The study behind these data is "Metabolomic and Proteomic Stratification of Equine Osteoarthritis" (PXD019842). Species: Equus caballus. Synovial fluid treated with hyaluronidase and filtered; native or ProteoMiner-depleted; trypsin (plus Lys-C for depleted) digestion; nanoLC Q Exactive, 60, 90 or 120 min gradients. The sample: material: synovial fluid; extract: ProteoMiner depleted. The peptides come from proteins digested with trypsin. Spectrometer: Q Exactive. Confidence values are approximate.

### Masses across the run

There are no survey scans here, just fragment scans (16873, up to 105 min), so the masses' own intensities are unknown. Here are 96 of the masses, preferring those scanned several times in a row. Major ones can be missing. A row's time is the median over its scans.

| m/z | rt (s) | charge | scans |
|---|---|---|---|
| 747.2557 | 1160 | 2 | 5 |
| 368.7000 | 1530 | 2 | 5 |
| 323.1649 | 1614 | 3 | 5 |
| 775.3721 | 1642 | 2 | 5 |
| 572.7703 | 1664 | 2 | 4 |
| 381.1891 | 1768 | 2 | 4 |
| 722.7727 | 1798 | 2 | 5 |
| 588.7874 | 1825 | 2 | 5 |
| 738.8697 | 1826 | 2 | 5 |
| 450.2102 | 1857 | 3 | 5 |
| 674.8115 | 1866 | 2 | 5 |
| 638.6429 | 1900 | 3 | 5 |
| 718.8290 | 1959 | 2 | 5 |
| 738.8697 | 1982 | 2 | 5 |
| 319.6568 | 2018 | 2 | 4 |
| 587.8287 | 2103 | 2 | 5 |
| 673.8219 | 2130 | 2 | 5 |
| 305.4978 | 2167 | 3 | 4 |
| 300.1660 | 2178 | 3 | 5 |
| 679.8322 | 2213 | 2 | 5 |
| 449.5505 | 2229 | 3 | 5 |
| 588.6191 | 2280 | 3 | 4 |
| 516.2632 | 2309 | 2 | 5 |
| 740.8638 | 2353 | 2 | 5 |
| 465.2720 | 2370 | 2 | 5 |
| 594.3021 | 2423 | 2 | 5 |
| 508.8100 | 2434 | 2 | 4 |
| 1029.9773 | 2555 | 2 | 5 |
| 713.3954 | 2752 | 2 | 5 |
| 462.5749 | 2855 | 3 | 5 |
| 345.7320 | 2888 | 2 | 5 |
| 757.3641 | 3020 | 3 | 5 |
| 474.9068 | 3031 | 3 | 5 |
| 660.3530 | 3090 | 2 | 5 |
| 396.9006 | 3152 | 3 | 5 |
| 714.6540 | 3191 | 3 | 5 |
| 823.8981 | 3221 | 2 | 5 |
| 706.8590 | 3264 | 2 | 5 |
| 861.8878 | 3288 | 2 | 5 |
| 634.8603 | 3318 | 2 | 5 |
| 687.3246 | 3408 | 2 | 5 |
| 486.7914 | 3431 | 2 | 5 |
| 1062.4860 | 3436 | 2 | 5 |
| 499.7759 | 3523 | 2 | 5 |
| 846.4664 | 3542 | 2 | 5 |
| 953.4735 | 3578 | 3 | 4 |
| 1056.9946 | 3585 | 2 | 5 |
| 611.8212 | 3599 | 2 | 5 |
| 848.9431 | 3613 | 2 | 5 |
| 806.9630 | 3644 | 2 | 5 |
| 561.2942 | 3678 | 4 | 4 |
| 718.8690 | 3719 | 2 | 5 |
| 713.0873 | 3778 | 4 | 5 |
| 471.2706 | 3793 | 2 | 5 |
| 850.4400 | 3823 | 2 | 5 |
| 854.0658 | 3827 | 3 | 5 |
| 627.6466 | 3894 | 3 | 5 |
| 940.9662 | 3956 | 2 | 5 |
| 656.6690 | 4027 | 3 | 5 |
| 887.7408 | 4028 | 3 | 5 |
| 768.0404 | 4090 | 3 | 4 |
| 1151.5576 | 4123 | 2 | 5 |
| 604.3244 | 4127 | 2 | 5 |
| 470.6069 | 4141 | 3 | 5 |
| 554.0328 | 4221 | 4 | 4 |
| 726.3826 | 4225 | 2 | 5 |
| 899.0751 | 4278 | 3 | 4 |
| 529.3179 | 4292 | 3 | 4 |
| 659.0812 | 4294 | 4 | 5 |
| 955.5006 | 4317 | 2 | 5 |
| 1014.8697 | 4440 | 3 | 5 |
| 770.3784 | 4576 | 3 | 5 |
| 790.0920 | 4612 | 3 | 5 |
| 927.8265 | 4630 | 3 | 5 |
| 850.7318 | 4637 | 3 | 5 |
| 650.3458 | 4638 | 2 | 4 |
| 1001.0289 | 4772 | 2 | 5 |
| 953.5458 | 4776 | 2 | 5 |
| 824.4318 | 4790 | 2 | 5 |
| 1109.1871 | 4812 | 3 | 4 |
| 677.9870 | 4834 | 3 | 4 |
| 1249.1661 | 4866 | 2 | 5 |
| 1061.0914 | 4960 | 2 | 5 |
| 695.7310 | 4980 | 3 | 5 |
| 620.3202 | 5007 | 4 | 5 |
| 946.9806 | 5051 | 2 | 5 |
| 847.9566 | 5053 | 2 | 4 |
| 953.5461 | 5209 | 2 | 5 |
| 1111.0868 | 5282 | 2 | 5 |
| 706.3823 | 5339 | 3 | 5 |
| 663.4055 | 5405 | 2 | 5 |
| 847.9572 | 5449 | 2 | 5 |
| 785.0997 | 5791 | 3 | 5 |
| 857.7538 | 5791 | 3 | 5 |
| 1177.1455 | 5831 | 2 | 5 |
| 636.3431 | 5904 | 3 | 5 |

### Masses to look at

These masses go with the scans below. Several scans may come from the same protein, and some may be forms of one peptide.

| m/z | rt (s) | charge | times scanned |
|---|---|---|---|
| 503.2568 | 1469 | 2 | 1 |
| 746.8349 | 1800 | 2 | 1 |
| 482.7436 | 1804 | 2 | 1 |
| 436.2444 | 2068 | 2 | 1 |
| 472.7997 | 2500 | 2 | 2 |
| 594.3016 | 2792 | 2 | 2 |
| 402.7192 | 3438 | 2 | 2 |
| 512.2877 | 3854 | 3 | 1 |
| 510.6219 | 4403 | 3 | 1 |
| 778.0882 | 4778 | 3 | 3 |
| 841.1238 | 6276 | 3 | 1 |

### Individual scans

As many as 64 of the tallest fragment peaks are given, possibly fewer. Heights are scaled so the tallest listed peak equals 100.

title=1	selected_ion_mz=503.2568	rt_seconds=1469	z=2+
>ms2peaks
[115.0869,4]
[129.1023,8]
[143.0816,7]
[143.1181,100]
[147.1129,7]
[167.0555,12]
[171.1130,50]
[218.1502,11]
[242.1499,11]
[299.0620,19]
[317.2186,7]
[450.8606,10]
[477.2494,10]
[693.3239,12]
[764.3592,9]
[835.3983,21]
Suggested sequence: AVAATDC[Carbamidomethyl]VAK
Estimated confidence: very strong
Alternative assignments: n/a
From: Alpha-2-HS-glycoprotein (AHSG, A0A5F5Q0V8)
Ions assigned: a2 at 143.12, b2 at 171.11, y8 at 835.40, y6 at 693.32, b3 at 242.15, y2 at 218.15, y4 at 477.25, y7 at 764.36, y1-H2O at 129.10, y3 at 317.22, int AA at 143.08, y1 at 147.11, int AA-CO at 115.09

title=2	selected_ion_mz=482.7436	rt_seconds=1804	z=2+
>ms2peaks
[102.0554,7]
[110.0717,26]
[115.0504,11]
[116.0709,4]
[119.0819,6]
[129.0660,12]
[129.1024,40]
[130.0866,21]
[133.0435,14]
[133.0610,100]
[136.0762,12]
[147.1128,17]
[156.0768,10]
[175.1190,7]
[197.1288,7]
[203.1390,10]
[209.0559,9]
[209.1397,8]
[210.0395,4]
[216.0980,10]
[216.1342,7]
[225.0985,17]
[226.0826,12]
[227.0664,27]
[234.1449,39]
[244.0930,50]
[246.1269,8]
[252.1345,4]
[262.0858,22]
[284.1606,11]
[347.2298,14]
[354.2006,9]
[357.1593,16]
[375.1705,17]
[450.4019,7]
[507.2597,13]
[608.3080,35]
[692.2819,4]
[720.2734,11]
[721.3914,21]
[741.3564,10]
Suggested sequence: DQITC[Carbamidomethyl]ISK
Estimated confidence: very strong
Alternative assignments: n/a
From: Prolow-density lipoprotein receptor-related protein 1 (LRP1, F6PMY4)
Ions assigned: b2 at 244.09, y1-H2O at 129.10, y2 at 234.14, y5 at 608.31, b2-NH3 at 227.07, y1-NH3 at 130.09, y6 at 721.39, y1 at 147.11, int ITC[Carbamidomethyl] at 375.17, int ITC[Carbamidomethyl]-H2O at 357.16, Imm-C(cam) at 133.04, y3 at 347.23, y4 at 507.26, b2-H2O at 226.08, a2 at 216.10, y2-H2O at 216.13

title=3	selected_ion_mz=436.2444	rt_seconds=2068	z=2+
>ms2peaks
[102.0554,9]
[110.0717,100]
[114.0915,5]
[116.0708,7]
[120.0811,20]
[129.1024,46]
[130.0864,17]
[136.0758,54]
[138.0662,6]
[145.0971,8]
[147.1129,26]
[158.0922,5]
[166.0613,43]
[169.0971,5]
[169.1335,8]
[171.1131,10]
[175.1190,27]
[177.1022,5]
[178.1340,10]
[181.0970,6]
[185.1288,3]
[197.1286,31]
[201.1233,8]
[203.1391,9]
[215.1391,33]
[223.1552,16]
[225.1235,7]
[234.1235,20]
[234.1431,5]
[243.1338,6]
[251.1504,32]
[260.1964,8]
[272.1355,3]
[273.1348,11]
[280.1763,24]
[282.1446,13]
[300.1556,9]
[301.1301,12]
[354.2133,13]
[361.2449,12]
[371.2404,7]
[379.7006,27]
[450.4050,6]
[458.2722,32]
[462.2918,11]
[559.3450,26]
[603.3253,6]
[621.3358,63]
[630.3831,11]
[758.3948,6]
Suggested sequence: IHYSPVR
Estimated confidence: very strong
Alternative assignments: n/a
From: SMB domain-containing protein (F6VTD3)
Ions assigned: Imm-H at 110.07, y5 at 621.34, Imm-Y at 136.08, y4 at 458.27, b2 at 251.15, int PV at 197.13, y1 at 175.12, y6++ at 379.70, a2 at 223.16, y3-NH3 at 354.21, int HY at 301.13, int HY-CO at 273.13, int PV-CO at 169.13, y3 at 371.24, y6 at 758.39, y5-H2O at 603.33, y1-NH3 at 158.09

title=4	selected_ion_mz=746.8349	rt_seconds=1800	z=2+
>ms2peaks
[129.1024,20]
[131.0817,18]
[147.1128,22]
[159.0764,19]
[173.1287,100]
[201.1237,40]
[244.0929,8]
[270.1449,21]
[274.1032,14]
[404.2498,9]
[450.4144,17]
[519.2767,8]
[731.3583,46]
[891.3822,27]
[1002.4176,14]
Suggested sequence: SLSADQC[Carbamidomethyl]PDDASVK
Estimated confidence: strong
Alternative assignments: n/a
From: Ig-like domain-containing protein (H9GZV1)
Ions assigned: a2 at 173.13, y7 at 731.36, b2 at 201.12, y8 at 891.38, y1 at 147.11, b3-H2O at 270.14, y1-H2O at 129.10, int SA at 159.08, int SA-CO at 131.08, int SAD at 274.10, y9-NH3 at 1002.42, y4 at 404.25, y5 at 519.28, int DQ at 244.09

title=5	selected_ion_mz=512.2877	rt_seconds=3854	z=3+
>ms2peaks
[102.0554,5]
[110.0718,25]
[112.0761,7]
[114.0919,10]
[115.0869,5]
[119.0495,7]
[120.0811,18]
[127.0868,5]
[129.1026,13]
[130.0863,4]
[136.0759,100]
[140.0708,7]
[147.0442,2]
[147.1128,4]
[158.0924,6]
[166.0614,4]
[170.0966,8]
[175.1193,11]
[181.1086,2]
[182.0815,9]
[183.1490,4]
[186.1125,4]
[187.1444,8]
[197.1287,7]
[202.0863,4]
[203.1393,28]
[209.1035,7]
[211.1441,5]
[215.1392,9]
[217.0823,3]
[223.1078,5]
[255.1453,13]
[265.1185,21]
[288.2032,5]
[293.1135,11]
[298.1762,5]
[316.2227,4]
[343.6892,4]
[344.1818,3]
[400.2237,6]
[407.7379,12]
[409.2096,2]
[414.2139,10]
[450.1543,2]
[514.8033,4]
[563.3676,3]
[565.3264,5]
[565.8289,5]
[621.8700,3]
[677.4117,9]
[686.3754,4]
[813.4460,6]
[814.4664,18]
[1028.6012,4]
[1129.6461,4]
Suggested sequence: YEITTIHNLFRK
Estimated confidence: very strong
Alternative assignments: n/a
From: Serpin family D member 1 (SERPIND1, F7BM31)
Ions assigned: Imm-Y at 136.08, Imm-H at 110.07, a2 at 265.12, Imm-F at 120.08, y6 at 814.47, y1-H2O at 129.10, y6++ at 407.74, b2 at 293.11, int IT at 215.14, y5 at 677.41, int IT-CO at 187.14, int IT-H2O at 197.13, y9++ isotope at 565.83, Imm-E at 102.06, y9++ at 565.33, y1 at 147.11, y8++ at 514.80, y9 at 1129.65, y1-NH3 at 130.09, y8 at 1028.60, y10++ at 621.87, y4 at 563.37, int EIT at 344.18

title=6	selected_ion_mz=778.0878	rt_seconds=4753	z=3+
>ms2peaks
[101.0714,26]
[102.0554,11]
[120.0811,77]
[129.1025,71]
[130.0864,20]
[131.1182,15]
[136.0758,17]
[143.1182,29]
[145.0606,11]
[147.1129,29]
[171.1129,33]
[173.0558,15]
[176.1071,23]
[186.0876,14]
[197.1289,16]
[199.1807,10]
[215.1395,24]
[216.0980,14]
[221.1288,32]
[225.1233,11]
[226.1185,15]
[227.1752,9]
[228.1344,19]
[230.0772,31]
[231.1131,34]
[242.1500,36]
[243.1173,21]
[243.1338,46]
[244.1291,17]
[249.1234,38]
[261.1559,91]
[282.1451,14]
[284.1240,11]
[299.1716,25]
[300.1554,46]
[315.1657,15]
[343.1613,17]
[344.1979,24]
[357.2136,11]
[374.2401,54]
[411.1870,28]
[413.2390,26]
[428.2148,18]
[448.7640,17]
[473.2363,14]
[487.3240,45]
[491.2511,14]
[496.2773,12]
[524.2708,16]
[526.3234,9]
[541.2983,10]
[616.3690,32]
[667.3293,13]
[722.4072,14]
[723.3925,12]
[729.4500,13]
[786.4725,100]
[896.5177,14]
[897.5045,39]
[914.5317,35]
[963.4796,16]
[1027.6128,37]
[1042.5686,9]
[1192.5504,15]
Suggested sequence: FTLEGSTNLN[Deamidated]GGLLQGIEILNK
Estimated confidence: strong
Alternative assignments: n/a
From: Inter-alpha-trypsin inhibitor heavy chain H1 (ITIH1, A0A9L0S1S1)
Ions assigned: y7 at 786.47, y2 at 261.16, Imm-F at 120.08, y1-H2O at 129.10, y3 at 374.24, int LE at 243.13, int LEG at 300.16, y4 at 487.32, y8-NH3 at 897.50, b2 at 249.12, y9 at 1027.61, int LQ at 242.15, y8 at 914.53, b2-H2O at 231.11, int GL at 171.11, a2 at 221.13, y5 at 616.37, int N[Deamidated]GG at 230.08, y1 at 147.11, int GL-CO at 143.12, Imm-Q at 101.07, int GIEI at 413.24, int LQG at 299.17, b3-H2O at 344.20, int TL at 215.14, y1-NH3 at 130.09, int NL at 228.13, int QGIE at 428.21, y8-H2O++ at 448.76, int NLN[Deamidated] at 343.16, y2-NH3 at 244.13, b9 at 963.48, int TL-H2O at 197.13, b12 at 1192.55, int N[Deamidated]G at 173.06, y8-H2O at 896.52, int QG at 186.09, b4 at 491.25, int LEG-H2O at 282.15, int TN at 216.10, b4-H2O at 473.24, y6 at 729.45, int GS at 145.06, int LE-H2O at 225.12, Imm-E at 102.06, y3-NH3 at 357.21, int LL-CO at 199.18, int LL at 227.18, y20++ at 1042.57

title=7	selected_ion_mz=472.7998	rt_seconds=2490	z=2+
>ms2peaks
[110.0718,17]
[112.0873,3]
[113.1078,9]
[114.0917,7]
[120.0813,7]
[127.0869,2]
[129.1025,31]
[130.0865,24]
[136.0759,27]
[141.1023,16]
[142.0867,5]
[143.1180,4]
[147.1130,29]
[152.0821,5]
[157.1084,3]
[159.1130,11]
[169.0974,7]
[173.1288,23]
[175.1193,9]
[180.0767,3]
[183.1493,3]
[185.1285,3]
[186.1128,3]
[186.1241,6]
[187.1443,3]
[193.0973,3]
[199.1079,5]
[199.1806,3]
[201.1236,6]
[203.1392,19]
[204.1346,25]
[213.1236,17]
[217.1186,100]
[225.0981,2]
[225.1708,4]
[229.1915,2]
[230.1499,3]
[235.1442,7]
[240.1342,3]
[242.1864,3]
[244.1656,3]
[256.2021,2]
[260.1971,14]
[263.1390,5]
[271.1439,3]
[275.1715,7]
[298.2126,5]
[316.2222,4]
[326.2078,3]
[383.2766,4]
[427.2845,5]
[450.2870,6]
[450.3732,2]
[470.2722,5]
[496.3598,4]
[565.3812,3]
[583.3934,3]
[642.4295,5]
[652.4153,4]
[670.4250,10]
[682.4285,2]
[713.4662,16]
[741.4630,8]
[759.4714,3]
Suggested sequence: RLLLSSGAK
Estimated confidence: moderate
Alternative assignments: RLLLSSAGK [very weak]
From: Ankyrin repeat domain 29 (ANKRD29, A0A9L0T9M4), if the peptide is right
Ions assigned, taking the likeliest candidate: y1-H2O at 129.10, y1 at 147.11, y1-NH3 at 130.09, b6 at 670.43, y3 at 275.17, y2-NH3 at 201.12, a6 at 642.43, b6-H2O at 652.42, b4 at 496.36, b3 at 383.28, b5-H2O at 565.38, b5 at 583.39, Imm-R-NH3 at 112.09

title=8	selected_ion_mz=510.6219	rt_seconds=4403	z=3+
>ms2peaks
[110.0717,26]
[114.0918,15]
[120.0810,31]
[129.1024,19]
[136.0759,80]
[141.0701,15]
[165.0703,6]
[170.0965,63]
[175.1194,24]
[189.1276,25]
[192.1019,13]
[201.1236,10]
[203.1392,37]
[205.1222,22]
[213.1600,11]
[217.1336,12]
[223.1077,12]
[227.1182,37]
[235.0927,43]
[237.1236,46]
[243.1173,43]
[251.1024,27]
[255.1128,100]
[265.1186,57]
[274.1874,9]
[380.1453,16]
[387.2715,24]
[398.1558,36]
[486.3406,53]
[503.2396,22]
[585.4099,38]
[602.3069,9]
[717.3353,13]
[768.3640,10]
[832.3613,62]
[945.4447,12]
Suggested sequence: RNTMVDDLVVLVR
Estimated confidence: very strong
Alternative assignments: n/a
From: Complement component C8 beta chain (C8B, A0A3Q2LBD1)
Ions assigned: b7 at 832.36, y4 at 486.34, b4-H2O++ at 243.12, y5 at 585.41, y1 at 175.12, y3 at 387.27, b4 at 503.24, b6 at 717.34, b8 at 945.44, y2 at 274.19, b5 at 602.31

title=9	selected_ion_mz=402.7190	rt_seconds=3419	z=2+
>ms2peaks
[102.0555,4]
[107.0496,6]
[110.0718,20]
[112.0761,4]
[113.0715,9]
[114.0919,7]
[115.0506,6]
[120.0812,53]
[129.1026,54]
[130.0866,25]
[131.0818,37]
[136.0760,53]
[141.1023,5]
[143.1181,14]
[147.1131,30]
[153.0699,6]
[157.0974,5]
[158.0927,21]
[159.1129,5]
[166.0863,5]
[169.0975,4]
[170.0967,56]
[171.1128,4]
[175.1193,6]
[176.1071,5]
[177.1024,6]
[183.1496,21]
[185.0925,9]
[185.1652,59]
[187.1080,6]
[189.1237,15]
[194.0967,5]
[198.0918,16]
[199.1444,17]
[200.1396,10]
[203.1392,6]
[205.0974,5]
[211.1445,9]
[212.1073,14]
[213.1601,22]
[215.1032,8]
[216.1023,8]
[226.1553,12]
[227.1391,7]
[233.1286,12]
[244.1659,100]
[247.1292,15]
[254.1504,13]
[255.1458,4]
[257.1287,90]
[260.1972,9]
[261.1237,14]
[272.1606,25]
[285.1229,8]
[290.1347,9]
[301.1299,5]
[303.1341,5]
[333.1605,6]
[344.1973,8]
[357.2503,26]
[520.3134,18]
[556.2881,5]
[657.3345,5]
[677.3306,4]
Suggested sequence: TTMNLPK
Estimated confidence: strong
Alternative assignments: n/a
From: Regulator of microtubule dynamics protein 2 (RMDN2, A0A9L0SAR5)
Ions assigned: y2 at 244.17, y1-H2O at 129.10, y1 at 147.11, y3 at 357.25, y1-NH3 at 130.09, y2-H2O at 226.16, b2-H2O at 185.09, y2-NH3 at 227.14

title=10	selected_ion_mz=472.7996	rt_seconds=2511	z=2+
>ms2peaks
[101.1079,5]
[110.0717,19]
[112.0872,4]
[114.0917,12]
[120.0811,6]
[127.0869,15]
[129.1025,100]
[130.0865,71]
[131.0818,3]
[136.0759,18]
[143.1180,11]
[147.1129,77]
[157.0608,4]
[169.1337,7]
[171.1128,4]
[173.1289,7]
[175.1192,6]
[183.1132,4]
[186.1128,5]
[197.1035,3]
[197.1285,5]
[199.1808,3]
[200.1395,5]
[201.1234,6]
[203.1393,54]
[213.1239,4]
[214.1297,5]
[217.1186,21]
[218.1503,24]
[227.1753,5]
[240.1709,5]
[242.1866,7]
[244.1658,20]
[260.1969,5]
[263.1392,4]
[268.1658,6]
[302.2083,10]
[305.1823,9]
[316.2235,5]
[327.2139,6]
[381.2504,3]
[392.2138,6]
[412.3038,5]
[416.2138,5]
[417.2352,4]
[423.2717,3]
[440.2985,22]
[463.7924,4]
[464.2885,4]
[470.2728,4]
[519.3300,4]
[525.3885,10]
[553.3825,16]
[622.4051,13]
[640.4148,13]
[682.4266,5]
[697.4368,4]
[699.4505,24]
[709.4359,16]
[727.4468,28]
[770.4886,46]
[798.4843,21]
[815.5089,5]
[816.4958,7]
Suggested sequence: KIK[Carbamidomethyl]VNGTK
Estimated confidence: weak
Alternative assignments: n/a
From: Integrin alpha-8 (ITGA8, F7BGF1), if the peptide is right
Ions assigned: y1-H2O at 129.10, y1 at 147.11, y1-NH3 at 130.09, a7 at 770.49, b7 at 798.48, b5-H2O at 622.41, b5 at 640.41, y3 at 305.18, b2 at 242.19, y7 at 816.50, a1 at 101.11, parent-NH3++ at 464.29, b6 at 697.44, parent-H2O++ at 463.79

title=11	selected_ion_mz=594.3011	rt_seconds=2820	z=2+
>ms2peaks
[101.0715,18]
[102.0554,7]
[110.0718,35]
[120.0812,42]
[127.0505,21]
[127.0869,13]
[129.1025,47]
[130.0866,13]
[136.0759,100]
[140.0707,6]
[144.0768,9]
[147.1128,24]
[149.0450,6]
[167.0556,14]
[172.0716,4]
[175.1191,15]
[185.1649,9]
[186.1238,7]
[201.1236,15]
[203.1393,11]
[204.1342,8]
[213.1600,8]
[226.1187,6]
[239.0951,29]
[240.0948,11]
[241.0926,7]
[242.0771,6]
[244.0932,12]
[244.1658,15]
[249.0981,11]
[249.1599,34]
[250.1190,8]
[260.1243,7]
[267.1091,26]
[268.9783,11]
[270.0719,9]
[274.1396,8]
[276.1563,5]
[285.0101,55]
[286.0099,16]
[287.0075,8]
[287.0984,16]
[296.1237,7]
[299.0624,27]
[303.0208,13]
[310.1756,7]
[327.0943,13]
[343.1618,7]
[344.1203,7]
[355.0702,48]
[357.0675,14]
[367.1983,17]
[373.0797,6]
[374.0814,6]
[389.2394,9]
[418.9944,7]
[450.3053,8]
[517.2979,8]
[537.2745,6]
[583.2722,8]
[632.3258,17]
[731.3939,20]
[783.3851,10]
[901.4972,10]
Suggested sequence: GNDGLVDQLEK
Estimated confidence: very strong
Alternative assignments: n/a
From: Serpin family D member 1 (SERPIND1, F7BM31)
Ions assigned: y1-H2O at 129.10, y1 at 147.11, y6 at 731.39, Imm-Q at 101.07, y5 at 632.33, b3 at 287.10, y1-NH3 at 130.09, b4-NH3 at 327.09, y8 at 901.50, y3 at 389.24, b3-NH3 at 270.07, a2 at 144.08, y4 at 517.30, b4 at 344.12, Imm-E at 102.06, y2 at 276.16, b2 at 172.07

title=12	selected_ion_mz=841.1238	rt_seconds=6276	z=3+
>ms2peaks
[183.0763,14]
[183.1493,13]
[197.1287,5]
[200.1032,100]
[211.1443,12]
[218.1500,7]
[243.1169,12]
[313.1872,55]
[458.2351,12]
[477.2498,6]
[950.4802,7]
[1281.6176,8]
Suggested sequence: AQLVPLPVSVHVEFAVAATDC[Carbamidomethyl]VAK
Estimated confidence: strong
Alternative assignments: n/a
From: Alpha-2-HS-glycoprotein (AHSG, A0A5F5Q0V8)
Ions assigned: b2 at 200.10, b3 at 313.19, b2-NH3 at 183.08, int PL-CO at 183.15, int PL at 211.14, y12 at 1281.62, y2 at 218.15, y18++ at 950.48, y4 at 477.25, int VP at 197.13

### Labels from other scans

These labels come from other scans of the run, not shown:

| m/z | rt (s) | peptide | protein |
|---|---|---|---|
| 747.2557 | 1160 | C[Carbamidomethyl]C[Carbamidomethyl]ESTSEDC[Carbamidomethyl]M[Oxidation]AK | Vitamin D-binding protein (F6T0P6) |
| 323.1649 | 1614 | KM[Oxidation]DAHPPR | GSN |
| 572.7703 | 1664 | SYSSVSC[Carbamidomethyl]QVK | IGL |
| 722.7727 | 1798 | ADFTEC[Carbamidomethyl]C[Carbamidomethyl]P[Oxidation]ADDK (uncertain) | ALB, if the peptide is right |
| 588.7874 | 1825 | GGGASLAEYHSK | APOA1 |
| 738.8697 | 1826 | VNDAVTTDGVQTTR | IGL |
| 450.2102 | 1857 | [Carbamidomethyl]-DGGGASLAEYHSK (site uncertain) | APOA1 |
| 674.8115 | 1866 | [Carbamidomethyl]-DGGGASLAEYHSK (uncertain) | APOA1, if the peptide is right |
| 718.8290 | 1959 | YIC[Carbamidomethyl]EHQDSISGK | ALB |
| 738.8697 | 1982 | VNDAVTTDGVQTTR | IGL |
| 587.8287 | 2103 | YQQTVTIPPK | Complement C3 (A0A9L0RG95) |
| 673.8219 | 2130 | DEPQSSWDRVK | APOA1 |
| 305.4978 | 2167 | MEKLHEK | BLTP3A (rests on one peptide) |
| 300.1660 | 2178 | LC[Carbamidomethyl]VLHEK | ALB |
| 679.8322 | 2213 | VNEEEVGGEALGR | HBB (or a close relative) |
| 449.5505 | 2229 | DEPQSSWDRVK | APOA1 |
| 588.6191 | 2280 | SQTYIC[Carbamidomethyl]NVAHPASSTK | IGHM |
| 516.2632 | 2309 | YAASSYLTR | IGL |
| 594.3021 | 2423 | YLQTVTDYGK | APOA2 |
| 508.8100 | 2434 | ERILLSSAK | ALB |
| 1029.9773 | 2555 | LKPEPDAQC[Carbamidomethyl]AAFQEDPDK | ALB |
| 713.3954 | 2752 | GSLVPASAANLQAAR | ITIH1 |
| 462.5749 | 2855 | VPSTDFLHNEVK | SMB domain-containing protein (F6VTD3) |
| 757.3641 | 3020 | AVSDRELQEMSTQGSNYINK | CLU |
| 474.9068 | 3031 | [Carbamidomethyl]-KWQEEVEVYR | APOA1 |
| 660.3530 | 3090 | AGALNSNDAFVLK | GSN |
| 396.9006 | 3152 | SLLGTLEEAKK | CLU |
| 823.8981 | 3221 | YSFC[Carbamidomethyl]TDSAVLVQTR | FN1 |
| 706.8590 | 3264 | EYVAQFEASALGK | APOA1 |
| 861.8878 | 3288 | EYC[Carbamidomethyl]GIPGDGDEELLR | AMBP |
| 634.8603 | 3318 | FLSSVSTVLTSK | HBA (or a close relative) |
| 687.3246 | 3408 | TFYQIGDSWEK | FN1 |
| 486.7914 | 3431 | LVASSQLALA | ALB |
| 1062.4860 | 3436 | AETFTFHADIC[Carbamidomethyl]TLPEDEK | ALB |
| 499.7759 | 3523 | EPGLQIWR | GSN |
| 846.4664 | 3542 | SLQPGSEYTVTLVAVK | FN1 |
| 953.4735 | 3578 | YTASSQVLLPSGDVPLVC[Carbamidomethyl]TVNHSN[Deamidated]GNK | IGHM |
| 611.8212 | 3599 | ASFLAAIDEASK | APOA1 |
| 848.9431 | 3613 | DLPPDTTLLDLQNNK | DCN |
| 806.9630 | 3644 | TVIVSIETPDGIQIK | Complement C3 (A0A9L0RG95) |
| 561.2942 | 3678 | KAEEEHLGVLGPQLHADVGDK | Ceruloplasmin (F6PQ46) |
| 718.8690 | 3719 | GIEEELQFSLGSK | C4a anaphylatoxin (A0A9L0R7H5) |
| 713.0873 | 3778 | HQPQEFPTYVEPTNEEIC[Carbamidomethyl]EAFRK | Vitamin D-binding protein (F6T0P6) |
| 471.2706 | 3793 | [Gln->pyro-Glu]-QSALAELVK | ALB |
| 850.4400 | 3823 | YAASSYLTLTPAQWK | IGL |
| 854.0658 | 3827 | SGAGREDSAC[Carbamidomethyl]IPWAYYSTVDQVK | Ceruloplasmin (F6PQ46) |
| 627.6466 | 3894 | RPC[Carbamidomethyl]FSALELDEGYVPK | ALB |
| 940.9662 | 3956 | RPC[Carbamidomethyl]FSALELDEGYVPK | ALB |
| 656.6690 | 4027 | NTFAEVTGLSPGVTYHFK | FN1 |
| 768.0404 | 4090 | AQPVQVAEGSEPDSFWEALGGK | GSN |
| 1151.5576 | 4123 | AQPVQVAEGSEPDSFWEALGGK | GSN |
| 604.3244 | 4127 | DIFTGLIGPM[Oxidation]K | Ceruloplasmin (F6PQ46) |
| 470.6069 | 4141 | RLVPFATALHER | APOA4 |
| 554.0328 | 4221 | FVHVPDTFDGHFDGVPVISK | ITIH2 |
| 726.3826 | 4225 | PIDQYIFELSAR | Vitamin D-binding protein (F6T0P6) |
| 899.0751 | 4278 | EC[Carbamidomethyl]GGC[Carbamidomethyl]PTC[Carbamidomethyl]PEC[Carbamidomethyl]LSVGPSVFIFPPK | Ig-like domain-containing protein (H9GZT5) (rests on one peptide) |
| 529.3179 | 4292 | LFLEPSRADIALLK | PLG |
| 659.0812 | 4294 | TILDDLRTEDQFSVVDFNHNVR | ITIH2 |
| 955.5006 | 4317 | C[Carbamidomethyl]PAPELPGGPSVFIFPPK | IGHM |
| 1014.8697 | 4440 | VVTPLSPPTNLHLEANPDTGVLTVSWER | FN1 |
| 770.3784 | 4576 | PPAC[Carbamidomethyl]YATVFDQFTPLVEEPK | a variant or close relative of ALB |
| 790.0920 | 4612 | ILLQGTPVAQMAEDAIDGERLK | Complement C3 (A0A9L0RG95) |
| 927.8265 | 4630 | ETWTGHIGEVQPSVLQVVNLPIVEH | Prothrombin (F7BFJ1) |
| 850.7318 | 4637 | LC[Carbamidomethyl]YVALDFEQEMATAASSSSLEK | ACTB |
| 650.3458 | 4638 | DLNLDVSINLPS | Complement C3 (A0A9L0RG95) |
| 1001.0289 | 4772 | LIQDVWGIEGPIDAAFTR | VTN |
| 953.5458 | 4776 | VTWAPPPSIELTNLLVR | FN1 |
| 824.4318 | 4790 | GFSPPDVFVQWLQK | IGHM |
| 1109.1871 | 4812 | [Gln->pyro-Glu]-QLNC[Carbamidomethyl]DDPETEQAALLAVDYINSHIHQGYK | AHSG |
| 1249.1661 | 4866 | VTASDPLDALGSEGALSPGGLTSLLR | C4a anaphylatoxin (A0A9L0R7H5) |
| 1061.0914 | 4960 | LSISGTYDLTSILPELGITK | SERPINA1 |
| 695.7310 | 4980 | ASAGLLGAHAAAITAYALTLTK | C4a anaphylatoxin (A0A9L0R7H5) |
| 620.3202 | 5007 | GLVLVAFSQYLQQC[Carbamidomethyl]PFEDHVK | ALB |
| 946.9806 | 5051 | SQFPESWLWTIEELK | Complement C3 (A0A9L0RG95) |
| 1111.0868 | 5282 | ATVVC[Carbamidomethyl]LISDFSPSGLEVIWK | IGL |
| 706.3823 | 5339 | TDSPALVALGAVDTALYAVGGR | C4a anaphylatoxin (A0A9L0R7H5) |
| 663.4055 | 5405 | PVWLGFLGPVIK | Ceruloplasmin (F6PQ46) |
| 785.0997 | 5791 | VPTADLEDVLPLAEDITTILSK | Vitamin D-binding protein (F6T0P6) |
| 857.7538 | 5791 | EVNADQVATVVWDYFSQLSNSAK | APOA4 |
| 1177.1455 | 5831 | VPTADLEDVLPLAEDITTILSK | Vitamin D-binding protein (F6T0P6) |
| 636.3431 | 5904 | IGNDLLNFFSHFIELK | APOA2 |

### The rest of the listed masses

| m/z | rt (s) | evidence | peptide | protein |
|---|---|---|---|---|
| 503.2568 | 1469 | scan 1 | AVAATDC[Carbamidomethyl]VAK | AHSG |
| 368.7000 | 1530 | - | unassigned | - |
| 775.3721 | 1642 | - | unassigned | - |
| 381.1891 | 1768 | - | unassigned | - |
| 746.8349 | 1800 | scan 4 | SLSADQC[Carbamidomethyl]PDDASVK | Ig-like domain-containing protein (H9GZV1) |
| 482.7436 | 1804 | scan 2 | DQITC[Carbamidomethyl]ISK | LRP1 |
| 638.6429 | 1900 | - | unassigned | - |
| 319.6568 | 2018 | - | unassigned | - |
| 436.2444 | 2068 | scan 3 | IHYSPVR | SMB domain-containing protein (F6VTD3) |
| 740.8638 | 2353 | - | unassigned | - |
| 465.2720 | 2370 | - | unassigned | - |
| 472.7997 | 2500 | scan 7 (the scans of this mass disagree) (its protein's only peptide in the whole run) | RLLLSSGAK (uncertain) | ANKRD29, if the peptide is right (rests on one peptide) |
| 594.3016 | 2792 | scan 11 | GNDGLVDQLEK | SERPIND1 |
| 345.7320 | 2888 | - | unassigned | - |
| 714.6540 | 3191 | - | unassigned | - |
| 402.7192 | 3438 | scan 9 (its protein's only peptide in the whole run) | TTMNLPK | RMDN2 (rests on one peptide) |
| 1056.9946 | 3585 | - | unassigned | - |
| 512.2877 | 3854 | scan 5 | YEITTIHNLFRK | SERPIND1 |
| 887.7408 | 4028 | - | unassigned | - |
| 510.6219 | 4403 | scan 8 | RNTMVDDLVVLVR | C8B |
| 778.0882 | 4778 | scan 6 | FTLEGSTNLN[Deamidated]GGLLQGIEILNK | ITIH1 |
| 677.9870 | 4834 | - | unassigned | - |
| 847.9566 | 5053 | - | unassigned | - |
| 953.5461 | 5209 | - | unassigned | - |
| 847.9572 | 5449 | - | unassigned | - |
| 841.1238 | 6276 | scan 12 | AQLVPLPVSVHVEFAVAATDC[Carbamidomethyl]VAK | AHSG |

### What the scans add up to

- Scans 1 and 12: 2 peptides of Alpha-2-HS-glycoprotein (AHSG, A0A5F5Q0V8). These scans cover residues 187-210 of its 363 residues.
- Scans 5 and 11: 2 peptides of Serpin family D member 1 (SERPIND1, F7BM31). These scans cover residues 19-29 and 190-201 of its 496 residues.